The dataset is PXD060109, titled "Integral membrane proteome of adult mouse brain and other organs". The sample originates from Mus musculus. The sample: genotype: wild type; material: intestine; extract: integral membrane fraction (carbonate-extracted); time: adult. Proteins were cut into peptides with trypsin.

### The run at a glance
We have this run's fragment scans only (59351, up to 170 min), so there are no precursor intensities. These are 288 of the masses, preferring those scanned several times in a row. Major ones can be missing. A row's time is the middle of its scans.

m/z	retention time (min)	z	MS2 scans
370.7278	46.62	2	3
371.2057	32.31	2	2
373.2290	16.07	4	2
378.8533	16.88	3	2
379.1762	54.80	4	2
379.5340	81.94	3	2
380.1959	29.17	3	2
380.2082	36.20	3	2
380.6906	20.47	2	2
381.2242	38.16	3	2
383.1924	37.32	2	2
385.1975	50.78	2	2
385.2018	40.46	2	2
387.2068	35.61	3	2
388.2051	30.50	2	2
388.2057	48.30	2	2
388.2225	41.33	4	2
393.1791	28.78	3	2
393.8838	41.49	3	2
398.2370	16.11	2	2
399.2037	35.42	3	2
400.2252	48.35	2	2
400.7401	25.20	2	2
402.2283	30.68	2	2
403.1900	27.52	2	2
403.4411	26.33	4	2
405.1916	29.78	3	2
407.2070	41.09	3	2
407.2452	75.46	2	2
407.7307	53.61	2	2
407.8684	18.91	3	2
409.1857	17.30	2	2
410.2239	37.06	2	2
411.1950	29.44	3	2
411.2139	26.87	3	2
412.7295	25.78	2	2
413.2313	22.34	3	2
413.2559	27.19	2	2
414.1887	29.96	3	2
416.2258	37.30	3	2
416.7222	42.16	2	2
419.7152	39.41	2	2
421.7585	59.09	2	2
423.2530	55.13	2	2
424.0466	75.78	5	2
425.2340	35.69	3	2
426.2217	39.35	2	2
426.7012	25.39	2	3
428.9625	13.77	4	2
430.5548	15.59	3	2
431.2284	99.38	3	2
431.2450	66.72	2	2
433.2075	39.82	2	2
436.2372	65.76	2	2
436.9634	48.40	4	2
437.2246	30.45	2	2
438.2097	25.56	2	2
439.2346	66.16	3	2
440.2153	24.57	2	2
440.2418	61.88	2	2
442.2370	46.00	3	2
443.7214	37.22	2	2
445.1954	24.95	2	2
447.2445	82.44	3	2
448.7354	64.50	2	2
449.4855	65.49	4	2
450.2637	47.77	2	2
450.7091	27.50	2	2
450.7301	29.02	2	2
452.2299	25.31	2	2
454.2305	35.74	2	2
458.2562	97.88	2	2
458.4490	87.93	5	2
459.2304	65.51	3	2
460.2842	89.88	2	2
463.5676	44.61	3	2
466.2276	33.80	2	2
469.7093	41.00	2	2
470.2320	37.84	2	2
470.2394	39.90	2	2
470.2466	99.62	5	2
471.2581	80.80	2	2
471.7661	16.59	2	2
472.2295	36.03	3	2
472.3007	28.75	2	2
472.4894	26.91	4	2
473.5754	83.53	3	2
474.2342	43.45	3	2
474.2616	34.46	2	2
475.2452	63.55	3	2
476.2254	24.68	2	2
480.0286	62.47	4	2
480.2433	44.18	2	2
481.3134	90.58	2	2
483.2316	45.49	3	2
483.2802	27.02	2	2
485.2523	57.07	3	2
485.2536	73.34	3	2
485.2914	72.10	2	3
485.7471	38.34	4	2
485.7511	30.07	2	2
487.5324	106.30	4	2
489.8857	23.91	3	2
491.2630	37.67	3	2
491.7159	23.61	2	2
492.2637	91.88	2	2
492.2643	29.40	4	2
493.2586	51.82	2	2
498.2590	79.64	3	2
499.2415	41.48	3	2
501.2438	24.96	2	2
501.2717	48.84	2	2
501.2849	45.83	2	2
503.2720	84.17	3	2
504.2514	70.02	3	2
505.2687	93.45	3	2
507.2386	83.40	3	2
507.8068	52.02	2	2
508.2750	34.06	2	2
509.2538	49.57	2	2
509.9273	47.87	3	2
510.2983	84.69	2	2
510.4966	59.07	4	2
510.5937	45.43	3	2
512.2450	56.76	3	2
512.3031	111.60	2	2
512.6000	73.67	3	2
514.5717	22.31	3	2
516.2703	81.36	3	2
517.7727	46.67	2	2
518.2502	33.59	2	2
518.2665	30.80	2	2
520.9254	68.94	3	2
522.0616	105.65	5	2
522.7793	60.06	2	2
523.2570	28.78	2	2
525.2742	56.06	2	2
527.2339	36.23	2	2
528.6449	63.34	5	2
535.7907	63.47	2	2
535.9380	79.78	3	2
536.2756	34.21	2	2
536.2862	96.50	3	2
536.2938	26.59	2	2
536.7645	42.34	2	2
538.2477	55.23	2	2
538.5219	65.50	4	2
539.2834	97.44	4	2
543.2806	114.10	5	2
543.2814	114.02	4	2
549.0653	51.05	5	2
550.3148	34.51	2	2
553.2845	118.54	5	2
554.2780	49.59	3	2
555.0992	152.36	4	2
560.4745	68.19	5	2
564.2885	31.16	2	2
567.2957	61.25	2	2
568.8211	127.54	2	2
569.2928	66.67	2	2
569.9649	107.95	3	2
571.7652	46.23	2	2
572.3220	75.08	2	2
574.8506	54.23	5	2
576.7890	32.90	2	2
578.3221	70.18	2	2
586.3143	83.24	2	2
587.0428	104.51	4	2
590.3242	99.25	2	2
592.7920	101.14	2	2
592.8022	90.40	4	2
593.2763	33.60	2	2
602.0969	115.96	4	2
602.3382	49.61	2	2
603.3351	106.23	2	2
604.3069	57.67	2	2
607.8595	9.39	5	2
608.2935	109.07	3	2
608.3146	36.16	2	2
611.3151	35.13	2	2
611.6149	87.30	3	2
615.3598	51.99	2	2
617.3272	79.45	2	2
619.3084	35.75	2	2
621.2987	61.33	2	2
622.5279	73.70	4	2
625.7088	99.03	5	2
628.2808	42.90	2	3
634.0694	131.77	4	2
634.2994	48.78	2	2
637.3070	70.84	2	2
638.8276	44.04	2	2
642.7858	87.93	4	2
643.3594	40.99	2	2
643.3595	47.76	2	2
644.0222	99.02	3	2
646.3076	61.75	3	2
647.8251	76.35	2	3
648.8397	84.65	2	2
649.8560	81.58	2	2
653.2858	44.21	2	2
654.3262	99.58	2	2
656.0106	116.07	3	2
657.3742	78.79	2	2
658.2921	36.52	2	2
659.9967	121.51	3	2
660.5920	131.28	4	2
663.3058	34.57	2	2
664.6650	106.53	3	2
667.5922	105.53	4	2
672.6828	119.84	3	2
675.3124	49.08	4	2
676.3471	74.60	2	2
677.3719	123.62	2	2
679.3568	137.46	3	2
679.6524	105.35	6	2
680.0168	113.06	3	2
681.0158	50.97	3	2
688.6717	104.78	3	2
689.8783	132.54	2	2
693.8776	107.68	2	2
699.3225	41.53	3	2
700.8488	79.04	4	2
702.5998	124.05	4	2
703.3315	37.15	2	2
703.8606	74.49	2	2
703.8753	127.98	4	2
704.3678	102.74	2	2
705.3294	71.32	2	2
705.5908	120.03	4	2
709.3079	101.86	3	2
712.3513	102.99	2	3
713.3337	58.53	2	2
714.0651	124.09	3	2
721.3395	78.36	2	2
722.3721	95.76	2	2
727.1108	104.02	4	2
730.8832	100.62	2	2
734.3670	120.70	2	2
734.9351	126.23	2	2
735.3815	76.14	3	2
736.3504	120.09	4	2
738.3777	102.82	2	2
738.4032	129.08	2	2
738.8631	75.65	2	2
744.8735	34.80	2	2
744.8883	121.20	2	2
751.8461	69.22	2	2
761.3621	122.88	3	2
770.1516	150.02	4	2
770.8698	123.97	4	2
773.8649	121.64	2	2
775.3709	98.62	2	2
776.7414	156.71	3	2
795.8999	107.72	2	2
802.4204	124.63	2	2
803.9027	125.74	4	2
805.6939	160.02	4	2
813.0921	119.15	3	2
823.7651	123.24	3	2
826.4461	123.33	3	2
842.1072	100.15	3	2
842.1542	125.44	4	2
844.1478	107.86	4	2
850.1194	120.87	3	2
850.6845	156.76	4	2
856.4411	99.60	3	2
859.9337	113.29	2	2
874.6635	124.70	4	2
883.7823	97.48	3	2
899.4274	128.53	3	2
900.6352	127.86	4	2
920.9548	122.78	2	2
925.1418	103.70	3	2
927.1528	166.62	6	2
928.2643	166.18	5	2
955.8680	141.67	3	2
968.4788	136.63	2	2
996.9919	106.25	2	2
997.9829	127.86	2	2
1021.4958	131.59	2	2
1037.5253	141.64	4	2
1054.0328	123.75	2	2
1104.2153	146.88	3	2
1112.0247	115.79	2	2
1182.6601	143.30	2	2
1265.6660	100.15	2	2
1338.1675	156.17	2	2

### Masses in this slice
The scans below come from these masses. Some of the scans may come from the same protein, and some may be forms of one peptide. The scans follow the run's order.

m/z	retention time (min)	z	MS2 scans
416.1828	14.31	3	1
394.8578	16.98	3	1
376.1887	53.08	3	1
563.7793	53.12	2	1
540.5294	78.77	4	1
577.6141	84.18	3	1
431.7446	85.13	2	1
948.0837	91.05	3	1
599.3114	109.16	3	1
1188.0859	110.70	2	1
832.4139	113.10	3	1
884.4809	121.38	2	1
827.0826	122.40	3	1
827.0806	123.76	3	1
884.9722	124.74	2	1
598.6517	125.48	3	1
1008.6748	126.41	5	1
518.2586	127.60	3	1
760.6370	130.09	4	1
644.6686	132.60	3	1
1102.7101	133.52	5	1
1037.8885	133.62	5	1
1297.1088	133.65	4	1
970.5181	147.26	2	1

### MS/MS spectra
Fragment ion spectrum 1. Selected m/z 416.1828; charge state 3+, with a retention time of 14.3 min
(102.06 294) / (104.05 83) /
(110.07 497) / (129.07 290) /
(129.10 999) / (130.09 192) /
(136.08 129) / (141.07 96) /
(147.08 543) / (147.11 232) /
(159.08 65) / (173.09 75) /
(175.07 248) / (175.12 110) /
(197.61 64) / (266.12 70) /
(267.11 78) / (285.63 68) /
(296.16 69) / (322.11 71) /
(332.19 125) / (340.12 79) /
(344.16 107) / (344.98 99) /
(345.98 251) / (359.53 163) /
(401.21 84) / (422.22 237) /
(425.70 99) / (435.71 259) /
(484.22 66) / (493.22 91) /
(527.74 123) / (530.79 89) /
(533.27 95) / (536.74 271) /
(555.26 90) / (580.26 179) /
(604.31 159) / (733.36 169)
Ion assignments: -
What it could be: no peptide assigned

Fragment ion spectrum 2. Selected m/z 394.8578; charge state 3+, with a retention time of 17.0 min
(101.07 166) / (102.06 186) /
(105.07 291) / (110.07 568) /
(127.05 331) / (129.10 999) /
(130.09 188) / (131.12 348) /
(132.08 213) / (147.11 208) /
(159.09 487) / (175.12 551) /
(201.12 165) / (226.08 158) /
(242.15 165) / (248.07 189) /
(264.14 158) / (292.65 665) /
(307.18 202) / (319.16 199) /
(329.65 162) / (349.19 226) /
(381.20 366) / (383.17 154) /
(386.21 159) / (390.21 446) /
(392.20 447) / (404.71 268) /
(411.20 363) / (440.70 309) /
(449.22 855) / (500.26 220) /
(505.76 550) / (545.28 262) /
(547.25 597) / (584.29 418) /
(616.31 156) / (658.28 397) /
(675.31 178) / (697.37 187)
Ion assignments:
101.07,Imm-Q
102.06,Imm-E
110.07,Imm-H
175.12,y1
226.08,b2-NH3
264.14,y4^2
292.65,y5^2
349.19,y6^2
390.21,y3
404.71,y7-H2O^2
440.70,b8^2
584.29,y5
697.37,y6
What it could be:
1. NQNELGHSQR | 0.99
From: Sideroflexin-2 (Sfxn2, Q925N2)

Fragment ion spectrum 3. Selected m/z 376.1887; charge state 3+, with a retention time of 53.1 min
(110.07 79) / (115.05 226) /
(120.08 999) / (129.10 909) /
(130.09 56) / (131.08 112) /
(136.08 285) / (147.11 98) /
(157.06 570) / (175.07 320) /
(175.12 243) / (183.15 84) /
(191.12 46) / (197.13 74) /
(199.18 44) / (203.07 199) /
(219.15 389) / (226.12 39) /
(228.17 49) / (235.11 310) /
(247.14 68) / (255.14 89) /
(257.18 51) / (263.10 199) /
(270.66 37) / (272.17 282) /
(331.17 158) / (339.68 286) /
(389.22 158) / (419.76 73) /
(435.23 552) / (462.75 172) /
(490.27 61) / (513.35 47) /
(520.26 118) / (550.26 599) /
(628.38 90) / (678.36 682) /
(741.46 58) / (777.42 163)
Ion assignments:
120.08,Imm-F
136.08,Imm-Y
175.07,a2
175.12,y1
203.07,b2
219.15,internal FV-CO
228.17,internal VK
235.11,internal DF-CO
247.14,internal FV
255.14,y2-NH3
263.10,internal DF
272.17,y2
331.17,y5-NH3^2
339.68,y5^2
389.22,y6^2
435.23,y3
462.75,y7^2
520.26,y8^2
550.26,y4
678.36,y5
777.42,y6
What it could be:
1. SDFVKDYPR | 0.99
From: UDP-glucuronosyltransferase 1A1 (Ugt1a1, Q63886)

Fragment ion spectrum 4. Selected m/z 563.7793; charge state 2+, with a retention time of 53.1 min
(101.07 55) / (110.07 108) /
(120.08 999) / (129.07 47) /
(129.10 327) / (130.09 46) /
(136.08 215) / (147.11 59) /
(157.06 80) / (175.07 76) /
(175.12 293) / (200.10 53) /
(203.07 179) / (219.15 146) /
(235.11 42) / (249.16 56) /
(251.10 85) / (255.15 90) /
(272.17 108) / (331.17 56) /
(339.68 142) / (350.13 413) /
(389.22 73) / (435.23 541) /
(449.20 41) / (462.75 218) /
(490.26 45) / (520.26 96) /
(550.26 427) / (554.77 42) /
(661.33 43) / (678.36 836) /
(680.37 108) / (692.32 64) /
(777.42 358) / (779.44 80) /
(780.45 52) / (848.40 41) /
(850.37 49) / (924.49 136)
Same neutral mass as scan 3, in a different charge state and at about the same time. Recurring here: that scan's y3, y4, y5, y5^2, y6, y6^2, y7^2 and y8^2.
Ion assignments:
120.08,Imm-F
136.08,Imm-Y
175.07,a2
175.12,y1
203.07,b2
255.15,y2-NH3
272.17,y2
331.17,y5-NH3^2
339.68,y5^2
350.13,b3
389.22,y6^2
435.23,y3
449.20,b4
462.75,y7^2
490.26,internal DFVK
520.26,y8^2
550.26,y4
554.77,parent-H2O^2
661.33,y5-NH3
678.36,y5
692.32,b6
777.42,y6
924.49,y7
What it could be:
1. SDFVKDYPR | 0.99
From: UDP-glucuronosyltransferase 1A1 (Ugt1a1, Q63886)

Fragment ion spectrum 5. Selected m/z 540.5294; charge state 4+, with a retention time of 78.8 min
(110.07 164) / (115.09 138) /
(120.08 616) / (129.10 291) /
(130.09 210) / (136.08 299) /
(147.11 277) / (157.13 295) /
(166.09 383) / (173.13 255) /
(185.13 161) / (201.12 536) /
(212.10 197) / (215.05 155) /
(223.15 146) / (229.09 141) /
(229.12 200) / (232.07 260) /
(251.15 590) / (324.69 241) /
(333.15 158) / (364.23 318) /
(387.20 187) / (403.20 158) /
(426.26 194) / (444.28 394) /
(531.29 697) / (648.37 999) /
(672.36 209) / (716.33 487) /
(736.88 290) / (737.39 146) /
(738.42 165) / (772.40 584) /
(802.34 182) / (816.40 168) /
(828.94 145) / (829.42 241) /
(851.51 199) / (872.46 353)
Ion assignments:
129.10,y1-H2O
130.09,y1-NH3
147.11,y1
232.07,b2
444.28,y4
672.36,y12^2
736.88,y13^2
772.40,y14^2
828.94,y15^2
872.46,y16^2
What it could be:
1. AC[+57.0215]ALSIAESC[+57.0215]RPGDKVPSIK | 0.90
From: Succinate dehydrogenase [ubiquinone] flavoprotein subunit, mitochondrial (Sdha, Q8K2B3)

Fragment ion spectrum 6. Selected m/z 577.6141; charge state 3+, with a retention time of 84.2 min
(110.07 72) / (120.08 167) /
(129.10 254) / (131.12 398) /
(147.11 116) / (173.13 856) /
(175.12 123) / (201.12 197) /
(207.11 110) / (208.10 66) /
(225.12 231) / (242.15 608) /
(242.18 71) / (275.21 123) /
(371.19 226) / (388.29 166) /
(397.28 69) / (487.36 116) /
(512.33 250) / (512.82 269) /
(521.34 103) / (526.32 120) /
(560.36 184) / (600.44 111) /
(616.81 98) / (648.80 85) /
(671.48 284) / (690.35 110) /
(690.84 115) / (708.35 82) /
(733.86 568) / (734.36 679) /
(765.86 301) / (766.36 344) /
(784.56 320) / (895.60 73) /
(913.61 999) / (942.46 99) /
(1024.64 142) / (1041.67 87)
Ion assignments:
120.08,Imm-F
173.13,a2
175.12,y1
201.12,b2
616.81,y10-CH4SO^2
648.80,y10^2
733.86,y12-CH4SO^2
734.36,y12-CH4SO^2 isotope
765.86,y12^2
766.36,y12^2 isotope
What it could be:
1. SLSFNSDRM[+15.9949]NFLQR | 0.60
From: UDP-glucuronosyltransferase 1A1 (Ugt1a1, Q63886), if the peptide is right
Likely also present: LQELALVLKK [z=2] - y1 147.11, b2 242.15, y2 275.21, b3 371.19, y3 388.29, y4 487.36, y5 600.44, y6 671.48, y7 784.56, y8 913.61, y9 1041.67

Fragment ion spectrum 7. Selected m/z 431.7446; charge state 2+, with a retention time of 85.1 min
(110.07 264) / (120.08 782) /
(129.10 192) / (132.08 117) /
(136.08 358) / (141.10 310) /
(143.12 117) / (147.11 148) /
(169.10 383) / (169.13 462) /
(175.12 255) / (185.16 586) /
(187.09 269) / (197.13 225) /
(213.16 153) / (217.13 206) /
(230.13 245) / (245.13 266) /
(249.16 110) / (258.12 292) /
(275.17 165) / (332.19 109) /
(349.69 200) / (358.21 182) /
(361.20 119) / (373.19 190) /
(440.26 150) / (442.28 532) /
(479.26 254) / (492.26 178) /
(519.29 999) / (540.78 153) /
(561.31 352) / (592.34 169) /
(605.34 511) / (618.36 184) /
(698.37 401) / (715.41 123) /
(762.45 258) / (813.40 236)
Ion assignments:
120.08,Imm-F
129.10,y1-H2O
147.11,y1
217.13,a2
245.13,b2
275.17,y2
358.21,y6^2
373.19,internal PFQ
519.29,y4
618.36,y5
698.37,b6-H2O
715.41,y6
What it could be:
1. FPVPFQK | 0.99
From: UDP-glucuronosyltransferase 1A1 (Ugt1a1, Q63886)
Likely also present: VGLLFGGAK [z=2] - y4 332.19, y5 479.26, y6 592.34, y8 762.45

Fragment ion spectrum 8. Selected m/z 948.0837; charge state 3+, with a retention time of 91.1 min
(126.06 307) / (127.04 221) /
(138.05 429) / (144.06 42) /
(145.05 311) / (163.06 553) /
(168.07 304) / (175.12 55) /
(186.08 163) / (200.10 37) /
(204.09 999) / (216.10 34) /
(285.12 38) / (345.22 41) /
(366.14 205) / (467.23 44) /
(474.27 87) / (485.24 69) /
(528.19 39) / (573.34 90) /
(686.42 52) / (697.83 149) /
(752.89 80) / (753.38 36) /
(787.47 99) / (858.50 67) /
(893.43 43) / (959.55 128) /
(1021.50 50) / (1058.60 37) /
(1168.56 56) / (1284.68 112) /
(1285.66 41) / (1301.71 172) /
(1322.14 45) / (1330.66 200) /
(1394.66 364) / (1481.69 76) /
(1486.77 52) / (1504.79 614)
Ion assignments:
138.05,ox HexNAc fragment
144.06,ox HexNAc fragment
168.07,ox HexNAc-2H2O
175.12,y1
186.08,ox HexNAc-H2O
204.09,ox HexNAc
216.10,a2
345.22,y3
366.14,ox HexHexNAc
474.27,y4
528.19,ox Hex2HexNAc
573.34,y5
686.42,y6
752.89,Y1^2
787.47,y7
858.50,y8
959.55,y9
1301.71,Y0
1504.79,Y1
What it could be:
1. EN[+1540.5285]VTATLVELGR | 0.90
From: UDP-glucuronosyltransferase 1A1 (Ugt1a1, Q63886)

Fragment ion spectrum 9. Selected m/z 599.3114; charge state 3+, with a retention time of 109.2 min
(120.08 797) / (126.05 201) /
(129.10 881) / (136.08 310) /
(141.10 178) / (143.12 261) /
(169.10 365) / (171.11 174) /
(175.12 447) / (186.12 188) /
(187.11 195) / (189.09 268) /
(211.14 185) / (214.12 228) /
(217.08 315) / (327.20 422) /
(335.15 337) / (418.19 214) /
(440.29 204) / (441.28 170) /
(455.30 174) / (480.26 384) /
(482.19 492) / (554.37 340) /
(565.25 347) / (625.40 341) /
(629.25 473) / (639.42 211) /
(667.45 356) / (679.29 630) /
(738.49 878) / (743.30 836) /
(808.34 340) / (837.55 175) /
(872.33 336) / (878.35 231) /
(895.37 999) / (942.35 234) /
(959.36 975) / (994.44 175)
Ion assignments:
120.08,Imm-F
143.12,internal AV-CO
169.10,internal VS-H2O
171.11,internal AV
175.12,y1
186.12,internal NV-CO
187.11,internal VS
189.09,internal SE-CO
211.14,b2-NH3
214.12,internal NV
217.08,internal SE
327.20,internal NVL
335.15,y2
418.19,y3-CH4SO
440.29,internal NVLL
441.28,b4
455.30,internal KNVL
482.19,y3
554.37,b5
565.25,y9^2
629.25,y4
667.45,b6
679.29,y5-CH4SO
738.49,b7
743.30,y5
808.34,y6-CH4SO
837.55,b8
872.33,y6
895.37,y7-CH4SO
942.35,y7-NH3
959.36,y7
994.44,y8-CH4SO
What it could be:
1. VKNVLLAVSENFM[+15.9949]C[+57.0215]R | 0.99
From: UDP-glucuronosyltransferase 1A1 (Ugt1a1, Q63886)

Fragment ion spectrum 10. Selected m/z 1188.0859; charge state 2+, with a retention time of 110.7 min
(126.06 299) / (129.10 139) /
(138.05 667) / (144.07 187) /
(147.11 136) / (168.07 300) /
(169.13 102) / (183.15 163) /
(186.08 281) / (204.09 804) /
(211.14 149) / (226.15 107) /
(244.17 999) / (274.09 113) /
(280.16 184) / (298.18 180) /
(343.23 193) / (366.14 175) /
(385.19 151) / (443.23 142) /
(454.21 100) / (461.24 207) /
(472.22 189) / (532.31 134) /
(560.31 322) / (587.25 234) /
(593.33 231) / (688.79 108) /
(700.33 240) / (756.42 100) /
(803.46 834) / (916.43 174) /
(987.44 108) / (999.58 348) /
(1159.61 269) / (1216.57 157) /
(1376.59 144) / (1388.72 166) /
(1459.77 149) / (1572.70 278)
Ion assignments:
129.10,y1-H2O
147.11,y1
183.15,a2
211.14,b2
226.15,y2-H2O
244.17,y2
280.16,internal PLS-H2O
298.18,internal PLS
343.23,y3
385.19,b3
454.21,b4-H2O
461.24,internal PLSY
472.22,b4
560.31,internal PLSYV
587.25,internal PC[+71.0371]SLD
593.33,y5
700.33,b6
803.46,y7
987.44,b9
999.58,y9
1159.61,y10
1216.57,b11
1376.59,b12
1388.72,y12
1459.77,y13
1572.70,b14
What it could be:
1. LPC[+71.0371]SLDSEATQC[+57.0215]PVPLSYVPK | 0.90
From: UDP-glucuronosyltransferase 1A1 (Ugt1a1, Q63886)

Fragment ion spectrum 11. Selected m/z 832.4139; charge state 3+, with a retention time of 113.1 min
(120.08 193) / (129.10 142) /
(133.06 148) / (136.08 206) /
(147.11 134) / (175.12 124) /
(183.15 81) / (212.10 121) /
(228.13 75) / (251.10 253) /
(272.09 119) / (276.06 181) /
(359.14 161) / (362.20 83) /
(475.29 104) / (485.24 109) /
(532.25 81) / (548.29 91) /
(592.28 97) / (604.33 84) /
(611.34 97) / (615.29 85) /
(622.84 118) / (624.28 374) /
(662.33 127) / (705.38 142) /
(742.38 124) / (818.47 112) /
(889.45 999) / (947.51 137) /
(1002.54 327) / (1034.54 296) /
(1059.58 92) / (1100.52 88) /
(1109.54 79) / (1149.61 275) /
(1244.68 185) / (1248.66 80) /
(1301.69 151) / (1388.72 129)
Ion assignments:
120.08,Imm-F
129.10,y1-H2O
136.08,Imm-Y
147.11,y1
212.10,internal PN
228.13,internal IN
251.10,a2
359.14,internal M[+15.9949]PN
532.25,b4
548.29,y4
611.34,internal PRPIM[+15.9949]
624.28,b10^2
662.33,y5
742.38,b6
889.45,y8
1002.54,y9
1100.52,b9
1149.61,y10
1248.66,y11
What it could be:
1. DYPRPIM[+15.9949]PNM[+15.9949]VFIGGINC[+57.0215]LQK | 0.99
From: UDP-glucuronosyltransferase 1A1 (Ugt1a1, Q63886)

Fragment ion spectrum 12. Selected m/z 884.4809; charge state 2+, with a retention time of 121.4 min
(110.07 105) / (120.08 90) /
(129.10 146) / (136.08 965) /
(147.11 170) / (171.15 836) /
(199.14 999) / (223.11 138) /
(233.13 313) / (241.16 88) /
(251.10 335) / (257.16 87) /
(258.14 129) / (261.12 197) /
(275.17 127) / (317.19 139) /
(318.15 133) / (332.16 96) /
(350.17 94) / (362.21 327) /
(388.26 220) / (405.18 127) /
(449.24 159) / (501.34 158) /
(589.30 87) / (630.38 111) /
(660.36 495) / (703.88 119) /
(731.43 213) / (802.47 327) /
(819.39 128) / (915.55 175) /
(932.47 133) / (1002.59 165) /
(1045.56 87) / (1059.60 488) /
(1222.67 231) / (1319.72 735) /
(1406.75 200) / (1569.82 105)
Ion assignments:
129.10,y1-H2O
136.08,Imm-Y
147.11,y1
171.15,a2
199.14,b2
223.11,internal YS-CO
233.13,internal PY-CO
251.10,internal YS
257.16,y2-H2O
258.14,y2-NH3
261.12,internal PY
275.17,y2
318.15,internal PYG
332.16,internal VYS-H2O
350.17,internal VYS
362.21,b3
388.26,y3
405.18,internal SPYG
449.24,b4
501.34,y4
589.30,internal PYGSLA
630.38,y5
660.36,y12^2
703.88,y13^2
731.43,y6
802.47,y7
915.55,y8
1002.59,y9
1059.60,y10
1222.67,y11
1319.72,y12
1406.75,y13
1569.82,y14
What it could be:
1. VVYSPYGSLATEILQK | 0.99
From: UDP-glucuronosyltransferase 1A1 (Ugt1a1, Q63886)

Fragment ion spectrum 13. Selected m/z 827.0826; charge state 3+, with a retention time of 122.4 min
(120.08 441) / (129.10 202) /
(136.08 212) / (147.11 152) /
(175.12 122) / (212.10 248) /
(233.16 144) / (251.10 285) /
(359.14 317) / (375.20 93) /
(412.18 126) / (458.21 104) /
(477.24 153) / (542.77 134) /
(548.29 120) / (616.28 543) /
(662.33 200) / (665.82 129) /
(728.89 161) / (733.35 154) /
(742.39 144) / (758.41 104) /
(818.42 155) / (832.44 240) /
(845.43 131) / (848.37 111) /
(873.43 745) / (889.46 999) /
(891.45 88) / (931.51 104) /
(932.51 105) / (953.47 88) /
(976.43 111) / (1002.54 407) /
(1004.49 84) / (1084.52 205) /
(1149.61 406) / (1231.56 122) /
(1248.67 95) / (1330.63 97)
Relative to scan 11, this peptide measures about 15.99 Da lighter. Shared peaks include that scan's b6, y1, y4, y5, y8, y9, y10 and y11. Shifted by that mass, divided by the ion's charge: scan 11's b9 to 1084.52, b10^2 to 616.28.
Ion assignments:
120.08,Imm-F
129.10,y1-H2O
136.08,Imm-Y
147.11,y1
212.10,internal PN
251.10,a2
359.14,internal PNM[+15.9949]
375.20,internal FIGG
458.21,internal PNM[+15.9949]V
542.77,b9^2
548.29,y4
616.28,b10^2
662.33,y5
665.82,b11^2
742.39,b6
832.44,y7
845.43,a7
873.43,b7
889.46,y8
1002.54,y9
1084.52,b9
1149.61,y10
1231.56,b10
1248.67,y11
1330.63,b11
What it could be:
1. DYPRPIMPNM[+15.9949]VFIGGINC[+57.0215]LQK | 0.99
From: UDP-glucuronosyltransferase 1A1 (Ugt1a1, Q63886)

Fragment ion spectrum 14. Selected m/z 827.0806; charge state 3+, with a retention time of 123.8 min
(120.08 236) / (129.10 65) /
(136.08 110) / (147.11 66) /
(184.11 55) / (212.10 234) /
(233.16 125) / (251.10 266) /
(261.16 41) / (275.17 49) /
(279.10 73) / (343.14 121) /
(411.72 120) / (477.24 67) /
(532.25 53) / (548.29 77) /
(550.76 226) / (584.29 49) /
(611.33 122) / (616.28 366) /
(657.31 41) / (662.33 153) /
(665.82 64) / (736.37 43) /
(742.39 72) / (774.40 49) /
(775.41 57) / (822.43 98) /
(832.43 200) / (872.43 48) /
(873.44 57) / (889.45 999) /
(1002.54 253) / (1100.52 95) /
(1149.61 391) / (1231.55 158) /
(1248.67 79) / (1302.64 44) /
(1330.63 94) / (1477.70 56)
The same precursor as scan 13. A modification may sit on another residue here, which would move the fragments between the two sites. Recurring here: scan 13's y1, y4, y5, y7, y8, y9, y10 and y11.
Ion assignments:
120.08,Imm-F
129.10,y1-H2O
136.08,Imm-Y
147.11,y1
184.11,internal PN-CO
212.10,internal PN
233.16,internal FI-CO
251.10,a2
261.16,internal FI
275.17,y2
279.10,b2
343.14,internal PNM
532.25,b4
548.29,y4
550.76,b9^2
611.33,internal PRPIM[+15.9949]
616.28,b10^2
657.31,b11-NH3^2
662.33,y5
665.82,b11^2
742.39,b6
775.41,y6
832.43,y7
872.43,y8-NH3
889.45,y8
1002.54,y9
1100.52,b9
1149.61,y10
1231.55,b10
1248.67,y11
1302.64,a11
1330.63,b11
1477.70,b12
What it could be:
1. DYPRPIM[+15.9949]PNMVFIGGINC[+57.0215]LQK | 0.98
From: UDP-glucuronosyltransferase 1A1 (Ugt1a1, Q63886)

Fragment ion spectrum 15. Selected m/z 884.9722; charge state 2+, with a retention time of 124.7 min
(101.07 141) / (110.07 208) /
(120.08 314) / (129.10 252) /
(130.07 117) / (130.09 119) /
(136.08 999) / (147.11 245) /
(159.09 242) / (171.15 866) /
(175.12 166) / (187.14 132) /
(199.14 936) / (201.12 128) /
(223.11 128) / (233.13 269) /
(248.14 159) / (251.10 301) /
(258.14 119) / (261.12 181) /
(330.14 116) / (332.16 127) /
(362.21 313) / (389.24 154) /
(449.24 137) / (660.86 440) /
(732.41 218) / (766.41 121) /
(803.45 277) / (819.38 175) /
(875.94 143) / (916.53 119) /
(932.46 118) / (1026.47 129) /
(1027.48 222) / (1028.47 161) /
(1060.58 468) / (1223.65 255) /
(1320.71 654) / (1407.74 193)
Relative to scan 12, this peptide measures about 0.98 Da heavier. Shared peaks include that scan's b2, b3, b4 and y1. Moved by the same mass: scan 12's y3 to 389.24, y6 to 732.41, y7 to 803.45, y8 to 916.53, y10 to 1060.58.
Ion assignments:
129.10,y1-H2O
130.09,y1-NH3
136.08,Imm-Y
147.11,y1
171.15,a2
199.14,b2
201.12,internal SL
223.11,internal YS-CO
233.13,internal PY-CO
251.10,internal YS
258.14,y2-H2O
261.12,internal PY
362.21,b3
389.24,y3
449.24,b4
660.86,y12^2
732.41,y6
803.45,y7
916.53,y8
1060.58,y10
1223.65,y11
1320.71,y12
1407.74,y13
What it could be:
1. VVYSPYGSLATEILQ[+0.9840]K | 0.98
From: UDP-glucuronosyltransferase 1A1 (Ugt1a1, Q63886)

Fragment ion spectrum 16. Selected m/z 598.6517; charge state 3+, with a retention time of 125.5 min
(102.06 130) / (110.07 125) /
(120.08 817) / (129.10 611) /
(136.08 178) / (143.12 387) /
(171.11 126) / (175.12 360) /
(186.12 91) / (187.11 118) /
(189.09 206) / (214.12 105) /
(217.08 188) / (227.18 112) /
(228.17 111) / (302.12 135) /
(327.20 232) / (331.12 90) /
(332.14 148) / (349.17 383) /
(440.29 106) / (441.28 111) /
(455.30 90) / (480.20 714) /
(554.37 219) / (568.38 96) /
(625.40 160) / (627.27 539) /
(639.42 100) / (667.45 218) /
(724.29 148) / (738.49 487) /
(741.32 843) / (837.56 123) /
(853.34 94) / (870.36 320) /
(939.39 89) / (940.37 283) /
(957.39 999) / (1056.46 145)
Against scan 9, this peptide measures about 1.98 Da lighter. The peaks in common include that scan's b4, b5, b6, b7, b8 and y1. Shifted by that mass: that scan's y3 to 480.20, y4 to 627.27, y5 to 741.32, y6 to 870.36, y7 to 957.39.
Ion assignments:
102.06,Imm-E
120.08,Imm-F
143.12,internal AV-CO
171.11,internal AV
175.12,y1
186.12,internal NV-CO
187.11,internal VS
189.09,internal SE-CO
214.12,internal NV
217.08,internal SE
227.18,internal LL
228.17,b2
327.20,internal NVL
331.12,internal SEN
332.14,y2-NH3
349.17,y2
440.29,internal NVLL
441.28,b4
455.30,internal KNVL
480.20,y3
554.37,b5
627.27,y4
667.45,b6
724.29,y5-NH3
738.49,b7
741.32,y5
837.56,b8
853.34,y6-NH3
870.36,y6
939.39,y7-H2O
940.37,y7-NH3
957.39,y7
1056.46,y8
What it could be:
1. VKNVLLAVSENFMC[+71.0371]R | 0.90
From: UDP-glucuronosyltransferase 1A1 (Ugt1a1, Q63886)

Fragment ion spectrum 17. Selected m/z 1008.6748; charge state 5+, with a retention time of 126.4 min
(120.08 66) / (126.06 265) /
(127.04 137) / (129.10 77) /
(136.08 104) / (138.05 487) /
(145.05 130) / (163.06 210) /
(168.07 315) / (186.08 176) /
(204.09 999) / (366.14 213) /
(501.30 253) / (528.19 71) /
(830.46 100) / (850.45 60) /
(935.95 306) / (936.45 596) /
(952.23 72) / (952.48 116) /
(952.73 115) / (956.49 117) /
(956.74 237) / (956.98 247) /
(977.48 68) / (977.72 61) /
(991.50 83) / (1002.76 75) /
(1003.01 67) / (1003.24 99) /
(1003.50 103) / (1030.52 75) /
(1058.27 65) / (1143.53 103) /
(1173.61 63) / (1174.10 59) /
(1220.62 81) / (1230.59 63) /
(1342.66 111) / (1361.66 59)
Ion assignments: -
What it could be: unidentified

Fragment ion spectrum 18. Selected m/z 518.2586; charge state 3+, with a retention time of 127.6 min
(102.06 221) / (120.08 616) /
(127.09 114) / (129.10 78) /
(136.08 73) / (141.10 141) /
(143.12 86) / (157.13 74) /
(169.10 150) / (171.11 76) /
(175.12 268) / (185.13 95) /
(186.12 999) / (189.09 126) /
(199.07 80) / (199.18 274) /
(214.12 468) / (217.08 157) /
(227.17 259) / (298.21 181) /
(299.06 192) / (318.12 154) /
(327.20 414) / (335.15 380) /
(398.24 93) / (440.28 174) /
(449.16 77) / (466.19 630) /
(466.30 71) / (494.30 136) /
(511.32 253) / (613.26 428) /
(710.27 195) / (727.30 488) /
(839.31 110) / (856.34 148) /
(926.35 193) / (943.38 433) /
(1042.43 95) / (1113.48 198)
Ion assignments:
102.06,Imm-E
120.08,Imm-F
143.12,internal AV-CO
157.13,internal LA-CO
171.11,internal AV
175.12,y1
185.13,internal LA
186.12,a2
189.09,internal SE-CO
199.07,internal SE-H2O
199.18,internal LL-CO
214.12,b2
217.08,internal SE
227.17,internal LL
298.21,internal LLA
318.12,y2-NH3
327.20,b3
335.15,y2
440.28,b4
449.16,y3-NH3
466.19,y3
494.30,b5-NH3
511.32,b5
613.26,y4
710.27,y5-NH3
727.30,y5
839.31,y6-NH3
856.34,y6
926.35,y7-NH3
943.38,y7
1042.43,y8
1113.48,y9
What it could be:
1. NVLLAVSENFMC[+57.0215]R | 0.99
From: UDP-glucuronosyltransferase 1A1 (Ugt1a1, Q63886)

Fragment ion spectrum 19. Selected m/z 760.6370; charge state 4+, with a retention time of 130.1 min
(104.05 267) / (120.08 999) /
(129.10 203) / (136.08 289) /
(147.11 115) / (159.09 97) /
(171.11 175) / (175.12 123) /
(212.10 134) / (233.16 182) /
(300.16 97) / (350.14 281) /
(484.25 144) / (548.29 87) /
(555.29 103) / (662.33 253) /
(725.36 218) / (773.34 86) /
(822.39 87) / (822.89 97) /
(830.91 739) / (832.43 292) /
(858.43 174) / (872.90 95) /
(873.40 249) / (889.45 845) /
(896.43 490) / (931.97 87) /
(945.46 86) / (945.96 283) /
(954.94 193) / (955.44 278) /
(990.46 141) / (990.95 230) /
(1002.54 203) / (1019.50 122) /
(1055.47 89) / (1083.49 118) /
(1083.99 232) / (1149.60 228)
Against scan 11, this peptide measures about 544.30 Da heavier. The peaks in common include that scan's y1, y4, y5, y8, y9 and y10. Shifted by that mass, divided by the ion's charge: that scan's b10^2 to 896.43 (b15^2 here).
Ion assignments:
104.05,Imm-M
120.08,Imm-F
129.10,y1-H2O
136.08,Imm-Y
147.11,y1
171.11,internal IG
212.10,internal PN
350.14,b3
548.29,y4
662.33,y5
725.36,b12^2
830.91,b14^2
832.43,y7
889.45,y8
896.43,b15^2
945.96,b16^2
1002.54,y9
1019.50,b17^2
1149.60,y10
What it could be:
1. SDFVKDYPRPIMPNMVFIGGINC[+57.0215]LQK | 0.90
From: UDP-glucuronosyltransferase 1A1 (Ugt1a1, Q63886)

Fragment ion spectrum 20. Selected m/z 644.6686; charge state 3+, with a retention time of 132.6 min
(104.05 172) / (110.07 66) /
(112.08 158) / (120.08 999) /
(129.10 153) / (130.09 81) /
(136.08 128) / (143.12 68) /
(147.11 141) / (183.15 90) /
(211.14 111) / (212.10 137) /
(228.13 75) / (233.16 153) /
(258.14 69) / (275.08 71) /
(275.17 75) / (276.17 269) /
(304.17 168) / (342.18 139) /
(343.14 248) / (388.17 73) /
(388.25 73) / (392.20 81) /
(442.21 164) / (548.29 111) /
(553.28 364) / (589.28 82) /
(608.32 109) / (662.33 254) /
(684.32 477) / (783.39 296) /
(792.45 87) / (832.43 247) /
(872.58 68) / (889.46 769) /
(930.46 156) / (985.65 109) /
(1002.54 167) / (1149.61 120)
Compared with scan 19, this peptide measures about 1107.53 Da lighter. Shared peaks include that scan's y1, y4, y5, y7, y8, y9 and y10.
Ion assignments:
104.05,Imm-M
120.08,Imm-F
129.10,y1-H2O
130.09,y1-NH3
147.11,y1
183.15,a2
211.14,b2
212.10,internal PN
228.13,internal IN
258.14,y2-NH3
275.08,internal NC[+57.0215]
275.17,y2
342.18,b3
343.14,internal MPN
388.17,internal INC[+57.0215]
388.25,y3
442.21,internal PNMV
548.29,y4
553.28,b5
589.28,internal PNMVF
662.33,y5
684.32,b6
783.39,b7
832.43,y7
889.46,y8
930.46,b8
1002.54,y9
1149.61,y10
What it could be:
1. PIMPNMVFIGGINC[+57.0215]LQK | 0.99
From: UDP-glucuronosyltransferase 1A1 (Ugt1a1, Q63886)

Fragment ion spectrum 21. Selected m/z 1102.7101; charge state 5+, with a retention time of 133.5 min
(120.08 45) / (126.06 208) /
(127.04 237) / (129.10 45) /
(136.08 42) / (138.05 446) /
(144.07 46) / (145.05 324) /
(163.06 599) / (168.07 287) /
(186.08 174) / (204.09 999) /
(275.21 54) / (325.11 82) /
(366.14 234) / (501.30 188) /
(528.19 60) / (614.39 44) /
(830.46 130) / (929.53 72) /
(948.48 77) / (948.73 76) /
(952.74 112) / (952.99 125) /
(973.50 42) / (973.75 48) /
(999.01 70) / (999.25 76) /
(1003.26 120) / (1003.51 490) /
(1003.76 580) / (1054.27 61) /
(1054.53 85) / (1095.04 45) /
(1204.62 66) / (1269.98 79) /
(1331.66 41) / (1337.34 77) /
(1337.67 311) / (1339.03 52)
Ion assignments: -
What it could be: none found

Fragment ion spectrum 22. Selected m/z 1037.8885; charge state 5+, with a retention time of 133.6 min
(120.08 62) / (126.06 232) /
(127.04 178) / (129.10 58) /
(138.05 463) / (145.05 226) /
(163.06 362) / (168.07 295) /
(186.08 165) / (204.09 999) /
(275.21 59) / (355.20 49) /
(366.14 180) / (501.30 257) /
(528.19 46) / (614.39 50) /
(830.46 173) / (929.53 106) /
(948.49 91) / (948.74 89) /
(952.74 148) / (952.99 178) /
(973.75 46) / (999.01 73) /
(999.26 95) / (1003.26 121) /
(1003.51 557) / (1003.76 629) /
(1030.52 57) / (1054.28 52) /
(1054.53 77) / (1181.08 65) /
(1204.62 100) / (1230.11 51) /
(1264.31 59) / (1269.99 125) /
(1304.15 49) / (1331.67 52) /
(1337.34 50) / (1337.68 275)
Ion assignments: -
What it could be: none found

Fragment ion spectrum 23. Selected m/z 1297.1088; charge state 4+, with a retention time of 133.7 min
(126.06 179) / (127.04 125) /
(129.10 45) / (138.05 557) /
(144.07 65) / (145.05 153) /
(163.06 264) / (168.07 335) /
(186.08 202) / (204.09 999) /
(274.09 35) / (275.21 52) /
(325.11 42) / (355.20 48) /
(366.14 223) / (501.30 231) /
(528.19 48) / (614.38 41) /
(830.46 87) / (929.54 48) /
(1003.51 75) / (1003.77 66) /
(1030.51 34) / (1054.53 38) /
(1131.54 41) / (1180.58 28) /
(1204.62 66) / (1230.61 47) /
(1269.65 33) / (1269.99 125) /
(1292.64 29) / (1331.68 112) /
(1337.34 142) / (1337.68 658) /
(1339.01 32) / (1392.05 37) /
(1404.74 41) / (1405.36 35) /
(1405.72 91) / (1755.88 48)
Ion assignments:
129.10,y1-H2O
138.05,ox HexNAc fragment
144.07,ox HexNAc fragment
168.07,ox HexNAc-2H2O
186.08,ox HexNAc-H2O
204.09,ox HexNAc
275.21,y2
355.20,internal PEK
366.14,ox HexHexNAc
501.30,y4
528.19,ox Hex2HexNAc
614.38,y5
830.46,y7
929.54,y8
1030.51,b9
1204.62,y11
1269.65,Y0^3
1269.99,Y0^3 isotope
1292.64,b11
1337.34,Y1^3
1404.74,y13
What it could be:
1. KPLSQEFEAYVNASGEHGIVVFSLGSMVSEIPEKK with an N-glycan of about 1378 Da, composition not settled | 0.90
From: UDP-glucuronosyltransferase 1A1 (Ugt1a1, Q63886) (or a close relative)

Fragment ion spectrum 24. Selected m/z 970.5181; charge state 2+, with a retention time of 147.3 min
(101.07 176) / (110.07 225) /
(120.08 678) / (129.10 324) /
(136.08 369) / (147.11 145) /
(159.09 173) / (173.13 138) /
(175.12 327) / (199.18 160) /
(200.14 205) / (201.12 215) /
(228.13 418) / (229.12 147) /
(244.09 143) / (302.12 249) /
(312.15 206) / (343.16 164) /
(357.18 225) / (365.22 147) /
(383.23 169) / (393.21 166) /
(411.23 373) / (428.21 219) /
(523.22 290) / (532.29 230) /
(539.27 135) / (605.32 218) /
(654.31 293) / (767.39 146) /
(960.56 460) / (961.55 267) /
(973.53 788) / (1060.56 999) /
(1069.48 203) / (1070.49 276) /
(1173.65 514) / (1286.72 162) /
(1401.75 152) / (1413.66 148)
Ion assignments:
101.07,Imm-Q
159.09,Imm-W
175.12,y1
200.14,internal VQ-CO
201.12,a2
228.13,internal VQ
229.12,b2
244.09,internal QD
312.15,b3
343.16,internal VQD
357.18,internal QDL
383.23,a4
393.21,b4-H2O
411.23,b4
539.27,b5
605.32,y4
654.31,b6
767.39,b7
973.53,y8
1060.56,y9
1173.65,y10
1286.72,y11
1401.75,y12
What it could be:
1. EVT[-18.0106]VQDLLSPASIWLMR | 0.80
From: UDP-glucuronosyltransferase 1A1 (Ugt1a1, Q63886), if the peptide is right

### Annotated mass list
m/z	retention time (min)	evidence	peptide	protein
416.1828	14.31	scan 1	not assigned	-
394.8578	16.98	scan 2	NQNELGHSQR	Sfxn2
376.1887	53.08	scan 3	SDFVKDYPR	Ugt1a1
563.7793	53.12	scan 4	SDFVKDYPR	Ugt1a1
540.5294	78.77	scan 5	AC[+57.0215]ALSIAESC[+57.0215]RPGDKVPSIK	Sdha
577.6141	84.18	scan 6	SLSFNSDRM[+15.9949]NFLQR (uncertain)	Ugt1a1, if the peptide is right
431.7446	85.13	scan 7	FPVPFQK	Ugt1a1
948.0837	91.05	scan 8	EN[+1540.5285]VTATLVELGR	Ugt1a1
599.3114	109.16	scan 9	VKNVLLAVSENFM[+15.9949]C[+57.0215]R	Ugt1a1
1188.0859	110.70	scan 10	LPC[+71.0371]SLDSEATQC[+57.0215]PVPLSYVPK	Ugt1a1
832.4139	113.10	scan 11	DYPRPIM[+15.9949]PNM[+15.9949]VFIGGINC[+57.0215]LQK	Ugt1a1
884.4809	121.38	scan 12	VVYSPYGSLATEILQK	Ugt1a1
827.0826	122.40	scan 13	DYPRPIMPNM[+15.9949]VFIGGINC[+57.0215]LQK	Ugt1a1
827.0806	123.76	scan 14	DYPRPIM[+15.9949]PNMVFIGGINC[+57.0215]LQK	Ugt1a1
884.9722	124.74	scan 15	VVYSPYGSLATEILQ[+0.9840]K	Ugt1a1
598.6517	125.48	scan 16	VKNVLLAVSENFMC[+71.0371]R	Ugt1a1
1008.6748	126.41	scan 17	not assigned	-
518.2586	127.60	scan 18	NVLLAVSENFMC[+57.0215]R	Ugt1a1
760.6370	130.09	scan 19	SDFVKDYPRPIMPNMVFIGGINC[+57.0215]LQK	Ugt1a1
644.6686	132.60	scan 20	PIMPNMVFIGGINC[+57.0215]LQK	Ugt1a1
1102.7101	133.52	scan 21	not assigned	-
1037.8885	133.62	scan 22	not assigned	-
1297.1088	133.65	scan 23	KPLSQEFEAYVNASGEHGIVVFSLGSMVSEIPEKK, glycosylated (about 1378 Da of glycan, composition uncertain)	Ugt1a1 (or a close relative)
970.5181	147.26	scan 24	EVT[-18.0106]VQDLLSPASIWLMR (uncertain)	Ugt1a1, if the peptide is right

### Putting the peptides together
- Scans 3, 4, 7, 8, 9, 10, 11, 12, 13, 14, 15, 16, 18, 19, 20 and 23: 11 peptides of UDP-glucuronosyltransferase 1A1 (Ugt1a1, Q63886). These scans cover residues 81-99, 177-197, 212-242 and 260-320 of its 535 residues. 1 of the peptides could also come from a close relative. Scans 6 and 24 may belong here too.